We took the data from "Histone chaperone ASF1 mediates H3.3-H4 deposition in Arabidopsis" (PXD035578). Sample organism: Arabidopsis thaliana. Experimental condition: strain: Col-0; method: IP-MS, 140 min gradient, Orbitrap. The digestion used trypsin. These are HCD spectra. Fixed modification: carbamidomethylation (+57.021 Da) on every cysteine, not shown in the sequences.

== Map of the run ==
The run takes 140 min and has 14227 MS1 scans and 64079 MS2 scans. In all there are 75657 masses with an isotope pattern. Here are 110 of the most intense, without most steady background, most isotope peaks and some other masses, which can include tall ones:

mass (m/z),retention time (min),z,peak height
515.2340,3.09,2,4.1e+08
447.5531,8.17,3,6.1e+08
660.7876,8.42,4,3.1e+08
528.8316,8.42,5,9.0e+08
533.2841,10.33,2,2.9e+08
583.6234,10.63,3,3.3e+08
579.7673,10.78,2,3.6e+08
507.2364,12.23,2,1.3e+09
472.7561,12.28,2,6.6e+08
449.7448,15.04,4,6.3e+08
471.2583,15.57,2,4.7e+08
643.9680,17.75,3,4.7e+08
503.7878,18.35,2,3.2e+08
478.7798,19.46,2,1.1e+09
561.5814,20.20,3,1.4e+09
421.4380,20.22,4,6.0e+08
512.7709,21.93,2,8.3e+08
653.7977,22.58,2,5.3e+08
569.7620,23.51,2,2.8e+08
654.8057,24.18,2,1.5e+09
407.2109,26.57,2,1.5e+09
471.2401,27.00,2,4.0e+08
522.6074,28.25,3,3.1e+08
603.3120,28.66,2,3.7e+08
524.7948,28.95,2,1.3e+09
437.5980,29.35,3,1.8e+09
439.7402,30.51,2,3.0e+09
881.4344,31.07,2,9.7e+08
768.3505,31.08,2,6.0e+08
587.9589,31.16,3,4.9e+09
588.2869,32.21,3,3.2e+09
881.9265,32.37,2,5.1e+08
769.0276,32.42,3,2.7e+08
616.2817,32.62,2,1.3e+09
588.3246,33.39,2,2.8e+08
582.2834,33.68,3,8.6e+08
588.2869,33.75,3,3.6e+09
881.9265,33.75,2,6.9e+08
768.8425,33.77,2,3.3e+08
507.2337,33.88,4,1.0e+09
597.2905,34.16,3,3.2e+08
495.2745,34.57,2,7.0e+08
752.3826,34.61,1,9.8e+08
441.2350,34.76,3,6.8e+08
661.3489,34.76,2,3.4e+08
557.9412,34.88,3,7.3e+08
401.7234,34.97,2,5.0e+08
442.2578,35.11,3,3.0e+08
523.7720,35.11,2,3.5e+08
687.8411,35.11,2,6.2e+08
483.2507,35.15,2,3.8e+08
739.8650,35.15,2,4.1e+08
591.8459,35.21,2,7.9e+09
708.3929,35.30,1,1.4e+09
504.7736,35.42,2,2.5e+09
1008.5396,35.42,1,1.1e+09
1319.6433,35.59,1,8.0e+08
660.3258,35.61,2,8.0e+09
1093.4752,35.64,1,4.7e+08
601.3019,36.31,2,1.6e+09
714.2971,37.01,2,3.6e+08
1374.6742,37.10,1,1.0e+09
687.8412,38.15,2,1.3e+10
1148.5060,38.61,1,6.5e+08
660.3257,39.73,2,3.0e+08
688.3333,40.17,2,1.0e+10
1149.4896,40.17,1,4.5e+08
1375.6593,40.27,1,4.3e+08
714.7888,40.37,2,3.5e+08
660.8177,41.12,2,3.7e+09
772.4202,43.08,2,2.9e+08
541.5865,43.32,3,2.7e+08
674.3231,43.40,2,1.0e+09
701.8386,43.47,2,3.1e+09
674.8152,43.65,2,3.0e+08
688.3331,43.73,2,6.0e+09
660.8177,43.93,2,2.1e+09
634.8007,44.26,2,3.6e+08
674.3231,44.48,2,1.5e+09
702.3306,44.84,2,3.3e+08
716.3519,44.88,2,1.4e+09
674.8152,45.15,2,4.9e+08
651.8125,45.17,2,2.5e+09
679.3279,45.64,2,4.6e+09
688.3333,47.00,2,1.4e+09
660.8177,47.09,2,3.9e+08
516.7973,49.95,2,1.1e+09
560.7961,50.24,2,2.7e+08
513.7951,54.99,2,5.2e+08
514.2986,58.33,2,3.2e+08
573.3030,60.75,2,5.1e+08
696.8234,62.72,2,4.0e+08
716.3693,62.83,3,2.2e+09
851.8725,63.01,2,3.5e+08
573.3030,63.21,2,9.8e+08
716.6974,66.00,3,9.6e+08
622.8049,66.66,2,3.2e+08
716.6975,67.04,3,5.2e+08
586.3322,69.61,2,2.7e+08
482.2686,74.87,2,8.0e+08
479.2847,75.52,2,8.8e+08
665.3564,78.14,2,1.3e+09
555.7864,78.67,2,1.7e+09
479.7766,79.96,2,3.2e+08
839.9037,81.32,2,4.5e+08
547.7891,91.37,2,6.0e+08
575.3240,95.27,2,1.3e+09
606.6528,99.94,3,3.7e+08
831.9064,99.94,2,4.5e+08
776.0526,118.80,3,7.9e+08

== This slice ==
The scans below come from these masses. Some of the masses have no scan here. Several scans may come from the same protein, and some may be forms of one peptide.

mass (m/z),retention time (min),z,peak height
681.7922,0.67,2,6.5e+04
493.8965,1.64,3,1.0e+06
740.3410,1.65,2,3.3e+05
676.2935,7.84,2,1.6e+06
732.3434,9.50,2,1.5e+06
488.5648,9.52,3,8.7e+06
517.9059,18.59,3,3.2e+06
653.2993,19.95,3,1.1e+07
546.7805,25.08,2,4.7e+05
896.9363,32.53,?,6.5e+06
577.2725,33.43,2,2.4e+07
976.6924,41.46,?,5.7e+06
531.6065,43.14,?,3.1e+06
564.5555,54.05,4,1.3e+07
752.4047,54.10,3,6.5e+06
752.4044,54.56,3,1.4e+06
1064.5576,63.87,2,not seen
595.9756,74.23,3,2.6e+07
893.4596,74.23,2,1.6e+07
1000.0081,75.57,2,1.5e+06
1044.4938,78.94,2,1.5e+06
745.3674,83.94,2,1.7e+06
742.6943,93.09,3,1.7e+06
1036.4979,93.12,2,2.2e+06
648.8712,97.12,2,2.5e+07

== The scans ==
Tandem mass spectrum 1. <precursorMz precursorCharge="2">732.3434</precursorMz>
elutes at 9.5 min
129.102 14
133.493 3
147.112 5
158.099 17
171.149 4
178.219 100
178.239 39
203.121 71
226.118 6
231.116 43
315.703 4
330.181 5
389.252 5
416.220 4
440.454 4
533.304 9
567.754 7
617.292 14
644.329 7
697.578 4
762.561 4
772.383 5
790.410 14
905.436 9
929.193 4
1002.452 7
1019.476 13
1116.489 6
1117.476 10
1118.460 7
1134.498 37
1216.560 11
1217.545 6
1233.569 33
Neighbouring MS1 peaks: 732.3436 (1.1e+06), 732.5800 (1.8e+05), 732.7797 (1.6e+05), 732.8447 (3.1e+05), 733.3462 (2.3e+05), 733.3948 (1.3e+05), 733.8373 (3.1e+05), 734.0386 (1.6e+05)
Ion assignments: 147.112 -> y(1) | 389.252 -> y(3) | 533.304 -> y(5) | 790.410 -> y(7) | 905.436 -> y(8) | 1019.476 -> y(9) | 1134.498 -> y(10) | 567.754 -> y(10) 2+ | 1233.569 -> y(11) | 617.292 -> y(11) 2+ | 231.116 -> b(2) | 330.181 -> b(3) | 129.102 -> y(1)-H2O | 644.329 -> y(6)-NH3 | 772.383 -> y(7)-H2O | 1002.452 -> y(9)-NH3 | 1116.489 -> y(10)-H2O | 1117.476 -> y(10)-NH3 | 1216.560 -> y(11)-NH3 | 203.121 -> a(2)
Ranked matches:
#1 MVVDNDEQGSNKK	99%

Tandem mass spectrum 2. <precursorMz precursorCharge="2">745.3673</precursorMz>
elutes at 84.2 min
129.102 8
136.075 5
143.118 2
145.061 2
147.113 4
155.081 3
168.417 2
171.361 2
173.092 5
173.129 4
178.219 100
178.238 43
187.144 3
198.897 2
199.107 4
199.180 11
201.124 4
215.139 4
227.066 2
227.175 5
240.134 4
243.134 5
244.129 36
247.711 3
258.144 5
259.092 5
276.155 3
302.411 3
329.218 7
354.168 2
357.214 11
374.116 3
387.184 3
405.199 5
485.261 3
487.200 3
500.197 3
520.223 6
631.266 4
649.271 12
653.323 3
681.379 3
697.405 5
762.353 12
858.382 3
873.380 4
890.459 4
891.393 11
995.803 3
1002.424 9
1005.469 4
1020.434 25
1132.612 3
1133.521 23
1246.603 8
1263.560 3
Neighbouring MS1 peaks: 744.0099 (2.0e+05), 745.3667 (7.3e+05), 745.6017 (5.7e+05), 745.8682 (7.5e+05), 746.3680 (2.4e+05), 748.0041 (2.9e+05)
Ion assignments: 147.113 -> y(1) | 276.155 -> y(2) | 405.199 -> y(3) | 520.223 -> y(4) | 649.271 -> y(5) | 762.353 -> y(6) | 891.393 -> y(7) | 1020.434 -> y(8) | 1133.521 -> y(9) | 1246.603 -> y(10) | 145.061 -> b(2) | 244.129 -> b(3) | 357.214 -> b(4) | 129.102 -> y(1)-H2O | 258.144 -> y(2)-H2O | 387.184 -> y(3)-H2O | 873.380 -> y(7)-H2O | 1002.424 -> y(8)-H2O | 329.218 -> a(4) | 485.261 -> internal IIEE
Ranked matches:
#1 SGVIIEEIEDEEK	99%

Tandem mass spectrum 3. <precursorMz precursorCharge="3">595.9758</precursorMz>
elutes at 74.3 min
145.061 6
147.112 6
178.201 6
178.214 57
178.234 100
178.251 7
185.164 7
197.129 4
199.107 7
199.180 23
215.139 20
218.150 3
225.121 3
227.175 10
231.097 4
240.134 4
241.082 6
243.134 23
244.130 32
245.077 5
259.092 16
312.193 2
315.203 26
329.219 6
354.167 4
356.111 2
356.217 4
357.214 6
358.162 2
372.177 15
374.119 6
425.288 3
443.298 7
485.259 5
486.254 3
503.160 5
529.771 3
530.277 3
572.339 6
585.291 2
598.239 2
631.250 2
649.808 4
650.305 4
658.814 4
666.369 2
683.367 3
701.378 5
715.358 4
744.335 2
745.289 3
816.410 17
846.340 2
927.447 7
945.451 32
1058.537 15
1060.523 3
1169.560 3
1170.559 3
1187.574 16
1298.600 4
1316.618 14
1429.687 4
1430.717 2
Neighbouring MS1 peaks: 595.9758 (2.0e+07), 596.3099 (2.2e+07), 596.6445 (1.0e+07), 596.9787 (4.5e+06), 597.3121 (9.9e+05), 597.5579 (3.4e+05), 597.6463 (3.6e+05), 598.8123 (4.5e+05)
Against scan 2, the neutral mass is about 296.19 Da heavier. The peaks in common include scan 2's b(2), b(3), b(4) and y(1). Shifted by that mass: that scan's y(2) to 572.339 (y(5) here), y(3) to 701.378 (y(6) here), y(4) to 816.410 (y(7) here), y(5) to 945.451 (y(8) here), y(6) to 1058.537 (y(9) here).
Ion assignments: 147.112 -> y(1) | 218.150 -> y(2) | 315.203 -> y(3) | 443.298 -> y(4) | 572.339 -> y(5) | 701.378 -> y(6) | 816.410 -> y(7) | 945.451 -> y(8) | 1058.537 -> y(9) | 529.771 -> y(9) 2+ | 1187.574 -> y(10) | 1316.618 -> y(11) | 658.814 -> y(11) 2+ | 715.358 -> y(12) 2+ | 145.061 -> b(2) | 244.130 -> b(3) | 357.214 -> b(4) | 425.288 -> y(4)-H2O | 683.367 -> y(6)-H2O | 927.447 -> y(8)-H2O | 1169.560 -> y(10)-H2O | 1170.559 -> y(10)-NH3 | 585.291 -> y(10)-H2O 2+ | 1298.600 -> y(11)-H2O | 649.808 -> y(11)-H2O 2+ | 650.305 -> y(11)-NH3 2+ | 329.219 -> a(4) | 354.167 -> internal IEE-H2O | 356.111 -> internal EDE-H2O | 356.217 -> internal IIE | 358.162 -> internal IED | 372.177 -> internal IEE | 374.119 -> internal EDE | 485.259 -> internal IIEE | 503.160 -> internal EDEE | 530.277 -> y(9) 2+ isotope
Ranked matches:
#1 SGVIIEEIEDEEKPAK	99%

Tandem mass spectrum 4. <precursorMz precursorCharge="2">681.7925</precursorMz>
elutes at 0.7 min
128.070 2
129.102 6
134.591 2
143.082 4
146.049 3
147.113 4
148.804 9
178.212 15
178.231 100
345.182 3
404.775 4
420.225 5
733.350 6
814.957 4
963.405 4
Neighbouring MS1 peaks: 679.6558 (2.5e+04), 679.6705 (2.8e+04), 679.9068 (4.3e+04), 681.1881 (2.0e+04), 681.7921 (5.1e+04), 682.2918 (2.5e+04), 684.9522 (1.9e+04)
Ion assignments: 147.113 -> y(1) | 733.350 -> y(7) | 963.405 -> y(9) | 143.082 -> b(2) | 129.102 -> y(1)-H2O
Ranked matches:
#1 AAEQDDGQESANK	90%

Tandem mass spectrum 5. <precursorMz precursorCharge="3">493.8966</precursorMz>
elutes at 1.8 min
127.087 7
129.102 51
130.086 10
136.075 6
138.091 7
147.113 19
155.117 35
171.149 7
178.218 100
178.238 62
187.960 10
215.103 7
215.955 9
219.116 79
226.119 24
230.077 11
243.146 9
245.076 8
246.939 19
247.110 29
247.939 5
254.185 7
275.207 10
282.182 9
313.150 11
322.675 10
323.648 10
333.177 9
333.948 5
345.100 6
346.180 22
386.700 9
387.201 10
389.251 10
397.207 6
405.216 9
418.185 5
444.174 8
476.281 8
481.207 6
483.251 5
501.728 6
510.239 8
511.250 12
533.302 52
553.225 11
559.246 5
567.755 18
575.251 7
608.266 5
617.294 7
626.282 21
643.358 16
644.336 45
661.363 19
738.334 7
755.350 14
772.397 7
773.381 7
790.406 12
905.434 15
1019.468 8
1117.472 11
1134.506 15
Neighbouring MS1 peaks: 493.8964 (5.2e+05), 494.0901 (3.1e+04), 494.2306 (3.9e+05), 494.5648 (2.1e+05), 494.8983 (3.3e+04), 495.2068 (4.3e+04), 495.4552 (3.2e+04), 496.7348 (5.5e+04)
Compared with scan 1, the neutral mass is about 16.00 Da heavier. Shared peaks include scan 1's y(3), y(5), y(7), y(8), y(9), y(10), y(10) 2+ and y(11) 2+. Shifted by that mass: that scan's b(2) to 247.110, b(3) to 346.180.
Ion assignments: 147.113 -> y(1) | 275.207 -> y(2) | 389.251 -> y(3) | 476.281 -> y(4) | 533.302 -> y(5) | 661.363 -> y(6) | 790.406 -> y(7) | 905.434 -> y(8) | 1019.468 -> y(9) | 510.239 -> y(9) 2+ | 1134.506 -> y(10) | 567.755 -> y(10) 2+ | 617.294 -> y(11) 2+ | 247.110 -> b(2) | 346.180 -> b(3) | 575.251 -> b(5) | 129.102 -> y(1)-H2O | 130.086 -> y(1)-NH3 | 643.358 -> y(6)-H2O | 644.336 -> y(6)-NH3 | 322.675 -> y(6)-NH3 2+ | 772.397 -> y(7)-H2O | 773.381 -> y(7)-NH3 | 386.700 -> y(7)-H2O 2+ | 387.201 -> y(7)-NH3 2+ | 501.728 -> y(9)-NH3 2+ | 1117.472 -> y(10)-NH3 | 559.246 -> y(10)-NH3 2+ | 282.182 -> b(3)-CH4SO | 397.207 -> b(4)-CH4SO | 511.250 -> b(5)-CH4SO | 626.282 -> b(6)-CH4SO | 219.116 -> a(2) | 215.103 -> internal VD | 230.077 -> internal DN | 243.146 -> internal NK | 245.076 -> internal DE | 444.174 -> internal VDND
Ranked matches:
#1 M[Oxidation]VVDNDEQGSNKK	99%

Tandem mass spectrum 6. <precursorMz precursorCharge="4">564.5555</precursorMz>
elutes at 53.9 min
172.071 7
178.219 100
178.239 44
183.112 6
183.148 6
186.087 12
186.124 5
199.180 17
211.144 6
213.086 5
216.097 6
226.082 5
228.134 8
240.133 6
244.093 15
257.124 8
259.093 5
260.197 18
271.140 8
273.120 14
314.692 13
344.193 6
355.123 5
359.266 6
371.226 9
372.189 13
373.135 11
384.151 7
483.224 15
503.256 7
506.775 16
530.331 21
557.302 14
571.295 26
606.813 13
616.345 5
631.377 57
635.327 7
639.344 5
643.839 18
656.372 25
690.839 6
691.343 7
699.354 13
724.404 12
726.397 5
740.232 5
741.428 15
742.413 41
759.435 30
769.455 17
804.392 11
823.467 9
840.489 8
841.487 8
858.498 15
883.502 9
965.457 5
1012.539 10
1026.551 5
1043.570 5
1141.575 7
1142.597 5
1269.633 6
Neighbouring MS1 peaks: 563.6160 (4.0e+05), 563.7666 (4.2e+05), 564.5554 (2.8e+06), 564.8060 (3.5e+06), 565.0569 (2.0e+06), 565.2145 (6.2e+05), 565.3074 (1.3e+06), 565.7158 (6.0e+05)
Ion assignments: 260.197 -> y(2) | 359.266 -> y(3) | 530.331 -> y(5) | 631.377 -> y(6) | 759.435 -> y(7) | 858.498 -> y(8) | 1043.570 -> y(10) | 557.302 -> b(5) | 656.372 -> b(6) | 769.455 -> b(7) | 883.502 -> b(8) | 1012.539 -> b(9) | 506.775 -> b(9) 2+ | 1141.575 -> b(10) | 571.295 -> b(10) 2+ | 606.813 -> b(11) 2+ | 1269.633 -> b(12) | 635.327 -> b(12) 2+ | 699.354 -> b(13) 2+ | 741.428 -> y(7)-H2O | 742.413 -> y(7)-NH3 | 840.489 -> y(8)-H2O | 841.487 -> y(8)-NH3 | 1026.551 -> y(10)-NH3 | 639.344 -> b(6)-NH3 | 690.839 -> b(13)-NH3 2+ | 804.392 -> b(15)-NH3 2+ | 172.071 -> internal GN | 186.087 -> internal GQ | 186.124 -> internal KG | 216.097 -> internal EN-CO | 226.082 -> internal EN-H2O | 228.134 -> internal LN | 244.093 -> internal EN | 257.124 -> internal AGQ | 259.093 -> internal EE | 271.140 -> internal GNV | 273.120 -> internal TGN | 355.123 -> internal NEE-H2O | 372.189 -> internal TGNV | 373.135 -> internal NEE | 691.343 -> b(13)-NH3 2+ isotope
Ranked matches:
#1 KKGENVLNEEAGQVQTGNVLK	99%

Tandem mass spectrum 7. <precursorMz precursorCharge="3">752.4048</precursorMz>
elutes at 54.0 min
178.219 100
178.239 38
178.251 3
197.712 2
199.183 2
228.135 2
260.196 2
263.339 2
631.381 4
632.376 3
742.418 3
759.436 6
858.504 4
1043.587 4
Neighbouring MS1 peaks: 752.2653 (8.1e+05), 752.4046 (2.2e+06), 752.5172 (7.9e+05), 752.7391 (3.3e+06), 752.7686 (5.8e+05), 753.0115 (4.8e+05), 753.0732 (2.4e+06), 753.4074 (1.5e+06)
Same neutral mass as scan 6, in a different charge state and at about the same time. Recurring here: scan 6's y(2), y(6), y(7), y(8) and y(10).
Ion assignments: 260.196 -> y(2) | 631.381 -> y(6) | 759.436 -> y(7) | 858.504 -> y(8) | 1043.587 -> y(10) | 742.418 -> y(7)-NH3
Ranked matches:
#1 KKGENVLNEEAGQVQTGNVLK	90%

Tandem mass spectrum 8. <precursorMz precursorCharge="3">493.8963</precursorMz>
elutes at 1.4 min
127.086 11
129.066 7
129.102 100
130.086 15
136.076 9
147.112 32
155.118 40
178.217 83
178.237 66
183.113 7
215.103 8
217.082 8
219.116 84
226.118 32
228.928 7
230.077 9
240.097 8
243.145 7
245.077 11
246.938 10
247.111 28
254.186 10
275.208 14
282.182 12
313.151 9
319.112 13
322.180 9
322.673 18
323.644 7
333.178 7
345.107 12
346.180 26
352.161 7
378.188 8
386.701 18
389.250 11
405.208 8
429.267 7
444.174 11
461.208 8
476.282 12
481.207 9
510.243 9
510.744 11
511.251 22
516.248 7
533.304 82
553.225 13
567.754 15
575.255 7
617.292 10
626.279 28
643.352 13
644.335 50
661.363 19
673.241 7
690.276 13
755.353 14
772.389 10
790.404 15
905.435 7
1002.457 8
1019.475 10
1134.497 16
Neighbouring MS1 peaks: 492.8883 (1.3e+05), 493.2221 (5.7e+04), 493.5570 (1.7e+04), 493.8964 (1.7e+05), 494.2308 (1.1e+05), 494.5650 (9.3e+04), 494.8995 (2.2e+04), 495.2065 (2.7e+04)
The same precursor as scan 5 and at about the same time. Shared peaks include scan 5's y(6), y(7), y(8), y(9), y(9) 2+, y(10), y(10) 2+ and y(11) 2+.
Ion assignments: 147.112 -> y(1) | 275.208 -> y(2) | 389.250 -> y(3) | 476.282 -> y(4) | 533.304 -> y(5) | 661.363 -> y(6) | 790.404 -> y(7) | 905.435 -> y(8) | 1019.475 -> y(9) | 510.243 -> y(9) 2+ | 1134.497 -> y(10) | 567.754 -> y(10) 2+ | 617.292 -> y(11) 2+ | 247.111 -> b(2) | 346.180 -> b(3) | 461.208 -> b(4) | 575.255 -> b(5) | 690.276 -> b(6) | 129.102 -> y(1)-H2O | 130.086 -> y(1)-NH3 | 643.352 -> y(6)-H2O | 644.335 -> y(6)-NH3 | 322.180 -> y(6)-H2O 2+ | 322.673 -> y(6)-NH3 2+ | 772.389 -> y(7)-H2O | 386.701 -> y(7)-H2O 2+ | 1002.457 -> y(9)-NH3 | 183.113 -> b(2)-CH4SO | 282.182 -> b(3)-CH4SO | 511.251 -> b(5)-CH4SO | 626.279 -> b(6)-CH4SO | 673.241 -> b(6)-NH3 | 219.116 -> a(2) | 215.103 -> internal VD | 217.082 -> internal DE-CO | 230.077 -> internal DN | 243.145 -> internal NK | 245.077 -> internal DE | 345.107 -> internal DND | 444.174 -> internal VDND | 510.744 -> y(9) 2+ isotope
Ranked matches:
#1 M[Oxidation]VVDNDEQGSNKK	99%

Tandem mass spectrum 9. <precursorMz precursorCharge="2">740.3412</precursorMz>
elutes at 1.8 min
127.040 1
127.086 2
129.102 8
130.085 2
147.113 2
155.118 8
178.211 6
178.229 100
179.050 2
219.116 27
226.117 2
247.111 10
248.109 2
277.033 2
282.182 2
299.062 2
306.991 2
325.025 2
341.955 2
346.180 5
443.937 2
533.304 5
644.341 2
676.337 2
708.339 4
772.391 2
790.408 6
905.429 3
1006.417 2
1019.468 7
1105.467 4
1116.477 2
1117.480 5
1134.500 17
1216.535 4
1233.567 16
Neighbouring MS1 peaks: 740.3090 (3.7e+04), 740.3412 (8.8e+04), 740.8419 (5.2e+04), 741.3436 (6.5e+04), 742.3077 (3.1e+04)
Same neutral mass as scan 5, in a different charge state and at about the same time. Recurring here: scan 5's b(2), b(3), y(1), y(5), y(7), y(8), y(9) and y(10).
Ion assignments: 147.113 -> y(1) | 533.304 -> y(5) | 790.408 -> y(7) | 905.429 -> y(8) | 1019.468 -> y(9) | 1134.500 -> y(10) | 1233.567 -> y(11) | 247.111 -> b(2) | 346.180 -> b(3) | 129.102 -> y(1)-H2O | 130.085 -> y(1)-NH3 | 644.341 -> y(6)-NH3 | 772.391 -> y(7)-H2O | 1117.480 -> y(10)-NH3 | 1216.535 -> y(11)-NH3 | 282.182 -> b(3)-CH4SO | 219.116 -> a(2) | 708.339 -> p-CH4SO 2+
Ranked matches:
#1 M[Oxidation]VVDNDEQGSNKK	99%

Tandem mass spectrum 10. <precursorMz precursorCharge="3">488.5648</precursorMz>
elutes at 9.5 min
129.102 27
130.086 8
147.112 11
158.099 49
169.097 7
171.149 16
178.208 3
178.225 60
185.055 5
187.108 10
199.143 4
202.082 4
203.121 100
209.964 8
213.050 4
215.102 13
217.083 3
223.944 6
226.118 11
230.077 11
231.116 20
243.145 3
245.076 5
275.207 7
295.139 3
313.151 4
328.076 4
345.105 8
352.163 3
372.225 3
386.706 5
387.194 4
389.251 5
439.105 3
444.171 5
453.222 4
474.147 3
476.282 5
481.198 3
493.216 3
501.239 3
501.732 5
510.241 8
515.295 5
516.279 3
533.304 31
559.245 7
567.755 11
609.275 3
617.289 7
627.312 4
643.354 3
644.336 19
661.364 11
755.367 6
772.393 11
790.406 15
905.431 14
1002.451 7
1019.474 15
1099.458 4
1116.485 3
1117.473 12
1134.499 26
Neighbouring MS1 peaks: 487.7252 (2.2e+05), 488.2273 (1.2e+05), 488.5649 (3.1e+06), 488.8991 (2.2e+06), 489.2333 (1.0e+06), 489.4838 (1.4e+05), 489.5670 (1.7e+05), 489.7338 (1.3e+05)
The same neutral mass as scan 1, at another charge and at about the same time. Shared peaks include that scan's y(3), y(5), y(7), y(8), y(9), y(10), y(10) 2+ and y(11) 2+.
Ion assignments: 147.112 -> y(1) | 275.207 -> y(2) | 389.251 -> y(3) | 476.282 -> y(4) | 533.304 -> y(5) | 661.364 -> y(6) | 790.406 -> y(7) | 905.431 -> y(8) | 453.222 -> y(8) 2+ | 1019.474 -> y(9) | 510.241 -> y(9) 2+ | 1134.499 -> y(10) | 567.755 -> y(10) 2+ | 617.289 -> y(11) 2+ | 231.116 -> b(2) | 129.102 -> y(1)-H2O | 130.086 -> y(1)-NH3 | 372.225 -> y(3)-NH3 | 515.295 -> y(5)-H2O | 516.279 -> y(5)-NH3 | 643.354 -> y(6)-H2O | 644.336 -> y(6)-NH3 | 772.393 -> y(7)-H2O | 386.706 -> y(7)-H2O 2+ | 387.194 -> y(7)-NH3 2+ | 1002.451 -> y(9)-NH3 | 501.239 -> y(9)-H2O 2+ | 501.732 -> y(9)-NH3 2+ | 1116.485 -> y(10)-H2O | 1117.473 -> y(10)-NH3 | 203.121 -> a(2) | 171.149 -> internal VV-CO | 187.108 -> internal VD-CO | 199.143 -> internal VV | 202.082 -> internal SN | 215.102 -> internal VD | 217.083 -> internal DE-CO | 230.077 -> internal DN | 243.145 -> internal NK | 245.076 -> internal DE | 345.105 -> internal DND | 444.171 -> internal VDND | 474.147 -> internal DNDE
Ranked matches:
#1 MVVDNDEQGSNKK	99%

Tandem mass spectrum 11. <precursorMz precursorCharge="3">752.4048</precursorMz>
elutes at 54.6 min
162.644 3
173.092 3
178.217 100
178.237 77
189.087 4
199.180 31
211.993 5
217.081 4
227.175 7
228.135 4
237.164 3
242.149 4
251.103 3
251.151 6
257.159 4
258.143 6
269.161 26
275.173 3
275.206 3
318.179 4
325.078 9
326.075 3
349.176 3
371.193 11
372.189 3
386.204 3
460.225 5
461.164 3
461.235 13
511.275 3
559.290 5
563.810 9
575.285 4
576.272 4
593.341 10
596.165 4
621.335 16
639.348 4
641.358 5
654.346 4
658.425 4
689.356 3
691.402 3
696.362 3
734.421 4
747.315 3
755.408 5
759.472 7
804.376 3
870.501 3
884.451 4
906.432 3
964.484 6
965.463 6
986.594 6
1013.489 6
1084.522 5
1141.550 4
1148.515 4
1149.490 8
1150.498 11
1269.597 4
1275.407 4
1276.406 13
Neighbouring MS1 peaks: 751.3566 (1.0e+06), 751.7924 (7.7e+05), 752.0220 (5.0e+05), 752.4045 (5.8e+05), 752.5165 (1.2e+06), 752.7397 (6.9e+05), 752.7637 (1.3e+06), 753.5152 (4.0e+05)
Ion assignments: 275.206 -> y(2) | 658.425 -> y(6) | 759.472 -> y(7) | 986.594 -> y(9) | 641.358 -> b(6) | 755.408 -> b(7) | 884.451 -> b(8) | 1013.489 -> b(9) | 1084.522 -> b(10) | 1141.550 -> b(11) | 1269.597 -> b(12) | 870.501 -> y(8)-NH3
Ranked matches:
#1 KGENVLNEEAGQVQTGNVLKK	90%

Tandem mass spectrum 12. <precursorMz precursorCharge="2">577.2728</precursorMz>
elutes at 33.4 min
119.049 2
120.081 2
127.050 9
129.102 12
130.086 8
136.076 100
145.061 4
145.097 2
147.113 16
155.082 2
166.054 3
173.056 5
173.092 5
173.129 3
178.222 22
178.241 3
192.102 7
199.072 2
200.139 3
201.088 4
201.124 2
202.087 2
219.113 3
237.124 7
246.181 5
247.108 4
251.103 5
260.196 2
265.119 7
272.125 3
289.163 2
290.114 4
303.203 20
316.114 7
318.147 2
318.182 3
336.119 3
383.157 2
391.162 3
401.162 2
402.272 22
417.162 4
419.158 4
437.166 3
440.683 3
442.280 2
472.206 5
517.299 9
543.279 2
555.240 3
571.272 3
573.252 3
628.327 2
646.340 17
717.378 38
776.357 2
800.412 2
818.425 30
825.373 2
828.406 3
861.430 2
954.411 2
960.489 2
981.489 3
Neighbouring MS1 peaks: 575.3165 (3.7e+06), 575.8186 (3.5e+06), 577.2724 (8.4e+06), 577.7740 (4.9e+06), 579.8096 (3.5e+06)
Ion assignments: 147.113 -> y(1) | 246.181 -> y(2) | 303.203 -> y(3) | 402.272 -> y(4) | 517.299 -> y(5) | 646.340 -> y(6) | 717.378 -> y(7) | 818.425 -> y(8) | 981.489 -> y(9) | 173.056 -> b(2) | 336.119 -> b(3) | 437.166 -> b(4) | 129.102 -> y(1)-H2O | 130.086 -> y(1)-NH3 | 628.327 -> y(6)-H2O | 800.412 -> y(8)-H2O | 419.158 -> b(4)-H2O | 145.061 -> a(2) | 145.097 -> internal TA-CO | 155.082 -> internal TA-H2O | 173.092 -> internal TA | 201.088 -> internal AE | 237.124 -> internal YT-CO | 247.108 -> internal YT-H2O | 265.119 -> internal YT | 272.125 -> internal DVG | 316.114 -> internal AED | 417.162 -> internal TAED | 136.076 -> Imm-Y
Ranked matches:
#1 GDYTAEDVGVK	99%

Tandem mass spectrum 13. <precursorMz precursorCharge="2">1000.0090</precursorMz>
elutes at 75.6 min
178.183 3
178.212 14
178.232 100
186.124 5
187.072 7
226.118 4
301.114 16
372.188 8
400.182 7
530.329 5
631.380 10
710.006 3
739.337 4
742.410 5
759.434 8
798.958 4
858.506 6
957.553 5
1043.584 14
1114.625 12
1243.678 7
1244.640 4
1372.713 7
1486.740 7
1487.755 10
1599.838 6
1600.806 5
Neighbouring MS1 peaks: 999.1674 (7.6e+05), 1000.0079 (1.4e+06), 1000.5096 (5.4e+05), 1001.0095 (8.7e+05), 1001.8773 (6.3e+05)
Relative to scan 7, the neutral mass is about 256.19 Da lighter. Recurring here: scan 7's y(6), y(7), y(8) and y(10).
Ion assignments: 530.329 -> y(5) | 631.380 -> y(6) | 759.434 -> y(7) | 858.506 -> y(8) | 1043.584 -> y(10) | 1114.625 -> y(11) | 1243.678 -> y(12) | 1372.713 -> y(13) | 1486.740 -> y(14) | 1599.838 -> y(15) | 187.072 -> b(2) | 301.114 -> b(3) | 400.182 -> b(4) | 742.410 -> y(7)-NH3 | 739.337 -> b(7)-NH3 | 372.188 -> a(4) | 1487.755 -> y(14) isotope
Ranked matches:
#1 GENVLNEEAGQVQTGNVLK	99%

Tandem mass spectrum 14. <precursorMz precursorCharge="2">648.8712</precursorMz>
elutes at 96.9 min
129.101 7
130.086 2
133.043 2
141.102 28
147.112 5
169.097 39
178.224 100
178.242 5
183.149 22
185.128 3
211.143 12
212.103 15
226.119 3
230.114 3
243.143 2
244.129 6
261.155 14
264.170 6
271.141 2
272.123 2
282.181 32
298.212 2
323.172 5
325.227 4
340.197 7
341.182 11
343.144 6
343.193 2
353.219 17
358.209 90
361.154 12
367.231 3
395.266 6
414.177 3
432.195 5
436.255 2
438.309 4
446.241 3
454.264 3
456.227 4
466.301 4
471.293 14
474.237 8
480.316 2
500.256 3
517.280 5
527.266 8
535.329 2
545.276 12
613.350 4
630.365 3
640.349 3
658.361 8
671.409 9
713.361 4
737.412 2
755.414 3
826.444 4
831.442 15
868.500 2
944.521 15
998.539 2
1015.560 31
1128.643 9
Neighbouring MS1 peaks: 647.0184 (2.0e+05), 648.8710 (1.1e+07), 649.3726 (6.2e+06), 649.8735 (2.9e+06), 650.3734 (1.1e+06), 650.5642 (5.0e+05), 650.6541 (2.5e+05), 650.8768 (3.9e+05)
Ion assignments: 147.112 -> y(1) | 261.155 -> y(2) | 358.209 -> y(3) | 471.293 -> y(4) | 671.409 -> y(6) | 831.442 -> y(7) | 944.521 -> y(8) | 1015.560 -> y(9) | 1128.643 -> y(10) | 613.350 -> y(11) 2+ | 169.097 -> b(2) | 282.181 -> b(3) | 353.219 -> b(4) | 466.301 -> b(5) | 713.361 -> b(7) | 826.444 -> b(8) | 129.101 -> y(1)-H2O | 130.086 -> y(1)-NH3 | 243.143 -> y(2)-H2O | 244.129 -> y(2)-NH3 | 340.197 -> y(3)-H2O | 341.182 -> y(3)-NH3 | 454.264 -> y(4)-NH3 | 998.539 -> y(9)-NH3 | 264.170 -> b(3)-H2O | 141.102 -> a(2) | 438.309 -> a(5) | 640.349 -> p-NH3 2+ | 183.149 -> internal PI-CO | 185.128 -> internal IA | 211.143 -> internal PI | 212.103 -> internal PN | 298.212 -> internal IAL | 343.144 -> internal LCS-H2O | 361.154 -> internal LCS | 395.266 -> internal PIAL | 474.237 -> internal LCSL | 133.043 -> Imm-C(cam)
Ranked matches:
#1 APIALCSLLPNK	99%

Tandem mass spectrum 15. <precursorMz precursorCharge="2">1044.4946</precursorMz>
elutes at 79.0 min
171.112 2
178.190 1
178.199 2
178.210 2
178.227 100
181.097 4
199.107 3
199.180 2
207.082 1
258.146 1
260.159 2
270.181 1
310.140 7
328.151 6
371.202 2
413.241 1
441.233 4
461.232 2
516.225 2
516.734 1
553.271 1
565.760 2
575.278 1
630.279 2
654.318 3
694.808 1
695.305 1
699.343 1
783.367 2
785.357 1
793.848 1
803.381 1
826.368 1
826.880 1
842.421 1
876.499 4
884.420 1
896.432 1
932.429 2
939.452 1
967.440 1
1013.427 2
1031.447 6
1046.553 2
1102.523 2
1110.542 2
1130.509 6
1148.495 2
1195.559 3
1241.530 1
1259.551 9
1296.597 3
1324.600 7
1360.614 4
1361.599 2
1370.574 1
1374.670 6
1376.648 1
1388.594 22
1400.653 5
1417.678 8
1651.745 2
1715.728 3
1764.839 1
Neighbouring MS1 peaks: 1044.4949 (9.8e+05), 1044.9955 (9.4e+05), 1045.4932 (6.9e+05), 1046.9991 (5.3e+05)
Ion assignments: 260.159 -> y(3) | 371.202 -> b(3) | 654.318 -> b(6) | 783.367 -> b(7) | 1031.447 -> b(9) | 516.225 -> b(9) 2+ | 1130.509 -> b(10) | 565.760 -> b(10) 2+ | 1259.551 -> b(11) | 630.279 -> b(11) 2+ | 1388.594 -> b(12) | 694.808 -> b(12) 2+ | 793.848 -> b(14) 2+ | 1715.728 -> b(15) | 967.440 -> b(9)-CH4SO | 1013.427 -> b(9)-H2O | 1195.559 -> b(11)-CH4SO | 1241.530 -> b(11)-H2O | 1324.600 -> b(12)-CH4SO | 1370.574 -> b(12)-H2O | 1651.745 -> b(15)-CH4SO | 310.140 -> internal EPT-H2O | 328.151 -> internal EPT | 413.241 -> internal EIIG | 441.233 -> internal PTEI | 695.305 -> b(12) 2+ isotope
Ranked matches:
#1 VDRPADETM[Oxidation]VEEPTEIIGA	99%

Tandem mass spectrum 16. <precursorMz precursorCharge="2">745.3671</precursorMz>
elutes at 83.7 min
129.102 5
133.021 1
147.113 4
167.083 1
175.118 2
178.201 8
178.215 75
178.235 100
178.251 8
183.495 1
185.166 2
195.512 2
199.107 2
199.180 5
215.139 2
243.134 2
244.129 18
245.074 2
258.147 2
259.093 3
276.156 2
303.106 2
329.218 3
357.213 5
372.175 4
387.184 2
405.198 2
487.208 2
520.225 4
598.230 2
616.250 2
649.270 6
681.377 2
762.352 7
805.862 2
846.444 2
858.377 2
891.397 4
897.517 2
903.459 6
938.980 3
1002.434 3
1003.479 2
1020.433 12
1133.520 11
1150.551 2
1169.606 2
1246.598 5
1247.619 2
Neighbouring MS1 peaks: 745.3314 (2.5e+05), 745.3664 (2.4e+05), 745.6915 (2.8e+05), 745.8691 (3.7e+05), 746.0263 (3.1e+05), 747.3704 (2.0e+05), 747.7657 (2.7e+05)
Same precursor as scan 2 and at about the same time. The peaks in common include that scan's y(3), y(4), y(5), y(6), y(7), y(8), y(9) and y(10).
Ion assignments: 147.113 -> y(1) | 276.156 -> y(2) | 405.198 -> y(3) | 520.225 -> y(4) | 649.270 -> y(5) | 762.352 -> y(6) | 891.397 -> y(7) | 1020.433 -> y(8) | 1133.520 -> y(9) | 1246.598 -> y(10) | 244.129 -> b(3) | 357.213 -> b(4) | 129.102 -> y(1)-H2O | 258.147 -> y(2)-H2O | 387.184 -> y(3)-H2O | 1002.434 -> y(8)-H2O | 329.218 -> a(4) | 372.175 -> internal IEE
Ranked matches:
#1 SGVIIEEIEDEEK	99%

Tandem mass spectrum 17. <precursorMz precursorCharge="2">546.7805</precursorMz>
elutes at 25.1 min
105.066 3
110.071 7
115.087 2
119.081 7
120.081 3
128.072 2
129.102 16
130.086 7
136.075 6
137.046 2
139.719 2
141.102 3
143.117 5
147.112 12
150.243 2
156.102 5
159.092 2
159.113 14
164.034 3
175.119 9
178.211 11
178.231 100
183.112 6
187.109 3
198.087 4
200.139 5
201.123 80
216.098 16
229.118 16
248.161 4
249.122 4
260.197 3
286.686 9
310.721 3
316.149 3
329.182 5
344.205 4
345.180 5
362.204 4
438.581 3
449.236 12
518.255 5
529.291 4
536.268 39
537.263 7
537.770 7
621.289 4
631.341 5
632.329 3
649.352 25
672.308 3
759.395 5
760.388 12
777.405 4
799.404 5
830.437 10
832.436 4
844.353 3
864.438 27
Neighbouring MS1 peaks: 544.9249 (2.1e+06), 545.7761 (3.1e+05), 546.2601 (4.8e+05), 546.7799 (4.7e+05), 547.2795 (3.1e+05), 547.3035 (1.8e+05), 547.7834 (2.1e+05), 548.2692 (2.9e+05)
Ion assignments: 147.112 -> y(1) | 248.161 -> y(2) | 362.204 -> y(3) | 449.236 -> y(4) | 536.268 -> y(5) | 649.352 -> y(6) | 777.405 -> y(7) | 864.438 -> y(8) | 229.118 -> b(2) | 316.149 -> b(3) | 129.102 -> y(1)-H2O | 130.086 -> y(1)-NH3 | 345.180 -> y(3)-NH3 | 518.255 -> y(5)-H2O | 631.341 -> y(6)-H2O | 632.329 -> y(6)-NH3 | 759.395 -> y(7)-H2O | 760.388 -> y(7)-NH3 | 201.123 -> a(2) | 537.770 -> p-H2O 2+ | 198.087 -> internal SQ-H2O | 216.098 -> internal SQ | 329.182 -> internal ISQ
Ranked matches:
#1 DISQISSNTK	99%

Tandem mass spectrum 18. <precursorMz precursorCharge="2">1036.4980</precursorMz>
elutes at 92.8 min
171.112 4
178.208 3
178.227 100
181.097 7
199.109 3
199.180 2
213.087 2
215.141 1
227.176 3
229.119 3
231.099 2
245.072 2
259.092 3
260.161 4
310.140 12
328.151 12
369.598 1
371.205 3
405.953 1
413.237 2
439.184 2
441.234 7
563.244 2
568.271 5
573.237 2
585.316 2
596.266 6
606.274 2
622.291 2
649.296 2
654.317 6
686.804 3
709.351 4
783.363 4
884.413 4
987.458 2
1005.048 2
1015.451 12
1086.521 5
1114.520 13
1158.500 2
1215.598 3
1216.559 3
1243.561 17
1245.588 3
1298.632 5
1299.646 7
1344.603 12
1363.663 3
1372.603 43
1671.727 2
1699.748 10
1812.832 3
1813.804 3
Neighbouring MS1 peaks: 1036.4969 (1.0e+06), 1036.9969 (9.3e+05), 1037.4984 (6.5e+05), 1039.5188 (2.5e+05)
Relative to scan 15, the neutral mass is about 15.99 Da lighter. The peaks in common include scan 15's b(3), b(6), b(7) and y(3). Shifted by that mass, divided by the ion's charge: that scan's b(9) to 1015.451, b(10) to 1114.520, b(11) to 1243.561, b(11) 2+ to 622.291, b(12) to 1372.603.
Ion assignments: 260.161 -> y(3) | 371.205 -> b(3) | 654.317 -> b(6) | 783.363 -> b(7) | 884.413 -> b(8) | 1015.451 -> b(9) | 1114.520 -> b(10) | 1243.561 -> b(11) | 622.291 -> b(11) 2+ | 1372.603 -> b(12) | 686.804 -> b(12) 2+ | 1699.748 -> b(15) | 1812.832 -> b(16) | 987.458 -> a(9) | 1086.521 -> a(10) | 1344.603 -> a(12) | 310.140 -> internal EPT-H2O | 328.151 -> internal EPT | 413.237 -> internal EIIG | 441.234 -> internal PTEI
Ranked matches:
#1 VDRPADETMVEEPTEIIGA	99%

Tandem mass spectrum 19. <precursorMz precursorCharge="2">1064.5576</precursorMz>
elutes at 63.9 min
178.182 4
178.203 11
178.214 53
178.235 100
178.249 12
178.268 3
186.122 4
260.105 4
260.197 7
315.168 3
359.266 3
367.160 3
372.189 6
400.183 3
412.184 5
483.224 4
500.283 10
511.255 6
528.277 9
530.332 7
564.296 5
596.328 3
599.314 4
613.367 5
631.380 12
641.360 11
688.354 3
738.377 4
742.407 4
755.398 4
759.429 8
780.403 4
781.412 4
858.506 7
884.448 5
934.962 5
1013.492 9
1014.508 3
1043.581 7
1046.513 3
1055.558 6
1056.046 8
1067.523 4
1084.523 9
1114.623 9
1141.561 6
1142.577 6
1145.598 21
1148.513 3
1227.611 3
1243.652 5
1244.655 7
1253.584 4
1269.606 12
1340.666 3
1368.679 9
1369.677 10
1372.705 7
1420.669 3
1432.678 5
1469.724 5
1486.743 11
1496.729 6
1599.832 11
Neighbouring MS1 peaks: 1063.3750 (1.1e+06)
Ion assignments: 260.197 -> y(2) | 359.266 -> y(3) | 530.332 -> y(5) | 631.380 -> y(6) | 759.429 -> y(7) | 858.506 -> y(8) | 1043.581 -> y(10) | 1114.623 -> y(11) | 1243.652 -> y(12) | 1372.705 -> y(13) | 1486.743 -> y(14) | 1599.832 -> y(15) | 186.122 -> b(2) | 315.168 -> b(3) | 528.277 -> b(5) | 641.360 -> b(6) | 755.398 -> b(7) | 884.448 -> b(8) | 1013.492 -> b(9) | 1084.523 -> b(10) | 1141.561 -> b(11) | 1269.606 -> b(12) | 1368.679 -> b(13) | 1496.729 -> b(14) | 613.367 -> y(6)-H2O | 742.407 -> y(7)-NH3 | 1469.724 -> y(14)-NH3 | 412.184 -> b(4)-NH3 | 511.255 -> b(5)-NH3 | 738.377 -> b(7)-NH3 | 500.283 -> a(5) | 1055.558 -> p-NH3 2+ | 372.189 -> internal TGNV | 400.183 -> internal GENV | 1244.655 -> y(12) isotope | 1369.677 -> b(13) isotope
Ranked matches:
#1 KGENVLNEEAGQVQTGNVLK as its M+1 isotope	99%

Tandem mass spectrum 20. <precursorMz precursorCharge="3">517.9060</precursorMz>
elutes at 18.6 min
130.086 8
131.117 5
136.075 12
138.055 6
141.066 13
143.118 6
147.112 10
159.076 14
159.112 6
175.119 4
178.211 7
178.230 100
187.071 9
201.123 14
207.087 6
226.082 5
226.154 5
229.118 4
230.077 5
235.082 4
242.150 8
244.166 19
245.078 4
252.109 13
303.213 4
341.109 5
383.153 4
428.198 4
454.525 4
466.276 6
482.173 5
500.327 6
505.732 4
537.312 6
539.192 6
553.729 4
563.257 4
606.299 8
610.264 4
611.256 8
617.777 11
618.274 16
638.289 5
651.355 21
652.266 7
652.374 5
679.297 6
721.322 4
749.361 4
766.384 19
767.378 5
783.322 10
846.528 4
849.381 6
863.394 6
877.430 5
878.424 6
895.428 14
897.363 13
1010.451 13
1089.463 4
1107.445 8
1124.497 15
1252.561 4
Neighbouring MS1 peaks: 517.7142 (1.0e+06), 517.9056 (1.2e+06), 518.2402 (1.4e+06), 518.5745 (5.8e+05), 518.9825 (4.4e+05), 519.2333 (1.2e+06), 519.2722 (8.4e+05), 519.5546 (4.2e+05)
Ion assignments: 147.112 -> y(1) | 303.213 -> y(2) | 466.276 -> y(3) | 537.312 -> y(4) | 651.355 -> y(5) | 766.384 -> y(6) | 895.428 -> y(7) | 1010.451 -> y(8) | 505.732 -> y(8) 2+ | 1124.497 -> y(9) | 1252.561 -> y(10) | 187.071 -> b(2) | 130.086 -> y(1)-NH3 | 749.361 -> y(6)-NH3 | 617.777 -> y(10)-H2O 2+ | 618.274 -> y(10)-NH3 2+ | 159.076 -> a(2) | 136.075 -> Imm-Y
Ranked matches:
#1 ADLQNDEDNAYRK	99%

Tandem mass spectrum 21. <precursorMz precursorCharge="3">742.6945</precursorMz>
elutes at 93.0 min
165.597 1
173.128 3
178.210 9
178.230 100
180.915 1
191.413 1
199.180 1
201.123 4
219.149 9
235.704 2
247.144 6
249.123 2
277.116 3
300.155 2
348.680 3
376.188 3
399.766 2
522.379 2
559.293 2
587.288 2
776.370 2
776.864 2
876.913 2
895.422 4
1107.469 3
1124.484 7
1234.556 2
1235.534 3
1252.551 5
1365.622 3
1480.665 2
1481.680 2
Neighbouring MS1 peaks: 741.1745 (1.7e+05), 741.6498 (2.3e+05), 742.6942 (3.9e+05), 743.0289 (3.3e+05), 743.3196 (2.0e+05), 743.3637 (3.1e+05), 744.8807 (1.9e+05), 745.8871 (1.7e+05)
Relative to scan 20, the neutral mass is about 674.37 Da heavier. Recurring here: that scan's y(7), y(9) and y(10).
Ion assignments: 895.422 -> y(7) | 1124.484 -> y(9) | 1252.551 -> y(10) | 1365.622 -> y(11) | 1480.665 -> y(12) | 776.370 -> y(13) 2+ | 247.144 -> b(2) | 376.188 -> b(3) | 1107.469 -> y(9)-NH3 | 1234.556 -> y(10)-H2O | 1235.534 -> y(10)-NH3 | 219.149 -> a(2) | 300.155 -> internal LAD | 1481.680 -> y(12) isotope
Ranked matches:
#1 VFEVSLADLQNDEDNAYRK	90%

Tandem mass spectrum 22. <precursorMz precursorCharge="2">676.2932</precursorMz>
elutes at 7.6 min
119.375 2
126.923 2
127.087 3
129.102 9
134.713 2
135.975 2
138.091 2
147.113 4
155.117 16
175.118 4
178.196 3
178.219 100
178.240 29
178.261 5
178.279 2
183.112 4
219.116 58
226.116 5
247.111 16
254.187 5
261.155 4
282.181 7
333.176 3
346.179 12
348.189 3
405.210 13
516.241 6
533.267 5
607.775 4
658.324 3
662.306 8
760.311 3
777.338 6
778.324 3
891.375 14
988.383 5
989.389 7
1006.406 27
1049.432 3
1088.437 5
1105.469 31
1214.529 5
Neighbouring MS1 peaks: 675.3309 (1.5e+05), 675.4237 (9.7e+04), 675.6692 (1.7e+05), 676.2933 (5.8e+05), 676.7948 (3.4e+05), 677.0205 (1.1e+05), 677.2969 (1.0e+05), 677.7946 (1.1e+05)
Relative to scan 8, the neutral mass is about 128.10 Da lighter. Recurring here: that scan's b(2), b(3) and y(1). Shifted by that mass: that scan's y(3) to 261.155 (y(2) here), y(4) to 348.189 (y(3) here), y(5) to 405.210 (y(4) here), y(6) to 533.267 (y(5) here), y(7) to 662.306 (y(6) here).
Ion assignments: 147.113 -> y(1) | 261.155 -> y(2) | 348.189 -> y(3) | 405.210 -> y(4) | 533.267 -> y(5) | 662.306 -> y(6) | 777.338 -> y(7) | 891.375 -> y(8) | 1006.406 -> y(9) | 1105.469 -> y(10) | 247.111 -> b(2) | 346.179 -> b(3) | 129.102 -> y(1)-H2O | 516.241 -> y(5)-NH3 | 760.311 -> y(7)-NH3 | 989.389 -> y(9)-NH3 | 183.112 -> b(2)-CH4SO | 282.181 -> b(3)-CH4SO | 219.116 -> a(2)
Ranked matches:
#1 M[Oxidation]VVDNDEQGSNK	99%

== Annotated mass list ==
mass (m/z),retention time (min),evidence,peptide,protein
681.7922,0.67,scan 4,AAEQDDGQESANK,FKBP53
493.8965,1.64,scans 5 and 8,M[Oxidation]VVDNDEQGSNKK,FKBP53
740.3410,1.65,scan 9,M[Oxidation]VVDNDEQGSNKK,FKBP53
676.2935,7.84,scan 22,M[Oxidation]VVDNDEQGSNK,FKBP53
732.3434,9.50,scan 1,MVVDNDEQGSNKK,FKBP53
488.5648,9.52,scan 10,MVVDNDEQGSNKK,FKBP53
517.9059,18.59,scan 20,ADLQNDEDNAYRK,RPS3AB
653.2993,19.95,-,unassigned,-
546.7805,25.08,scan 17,DISQISSNTK,FKBP53
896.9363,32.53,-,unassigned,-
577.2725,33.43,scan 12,GDYTAEDVGVK,RPS3AB
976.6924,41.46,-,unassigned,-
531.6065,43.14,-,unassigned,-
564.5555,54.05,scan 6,KKGENVLNEEAGQVQTGNVLK,FKBP53
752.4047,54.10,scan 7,KKGENVLNEEAGQVQTGNVLK,FKBP53
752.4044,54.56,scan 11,KGENVLNEEAGQVQTGNVLKK,FKBP53
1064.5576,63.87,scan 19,KGENVLNEEAGQVQTGNVLK as its M+1 isotope,FKBP53
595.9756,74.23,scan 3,SGVIIEEIEDEEKPAK,FKBP53
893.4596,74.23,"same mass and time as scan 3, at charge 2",SGVIIEEIEDEEKPAK,FKBP53
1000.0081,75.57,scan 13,GENVLNEEAGQVQTGNVLK,FKBP53
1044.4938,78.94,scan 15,VDRPADETM[Oxidation]VEEPTEIIGA,RPS3AB
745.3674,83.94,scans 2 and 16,SGVIIEEIEDEEK,FKBP53
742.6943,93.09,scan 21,VFEVSLADLQNDEDNAYRK,RPS3AB
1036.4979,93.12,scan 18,VDRPADETMVEEPTEIIGA,RPS3AB
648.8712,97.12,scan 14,APIALCSLLPNK,FKBP53

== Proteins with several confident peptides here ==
- Scans 1, 2, 3, 4, 5, 6, 7, 8, 9, 10, 11, 13, 14, 16, 17, 19 and 22: 11 peptides of Peptidyl-prolyl cis-trans isomerase FKBP53 (FKBP53, Q93ZG9). These scans cover residues 51-62, 158-173, 235-247, 252-264, 275-296 and 298-307 of its 477 residues.
- Scans 12, 15, 18, 20 and 21: 4 peptides of Small ribosomal subunit protein eS1y (RPS3AB, Q42262). These scans cover residues 65-83 and 233-262 of its 262 residues.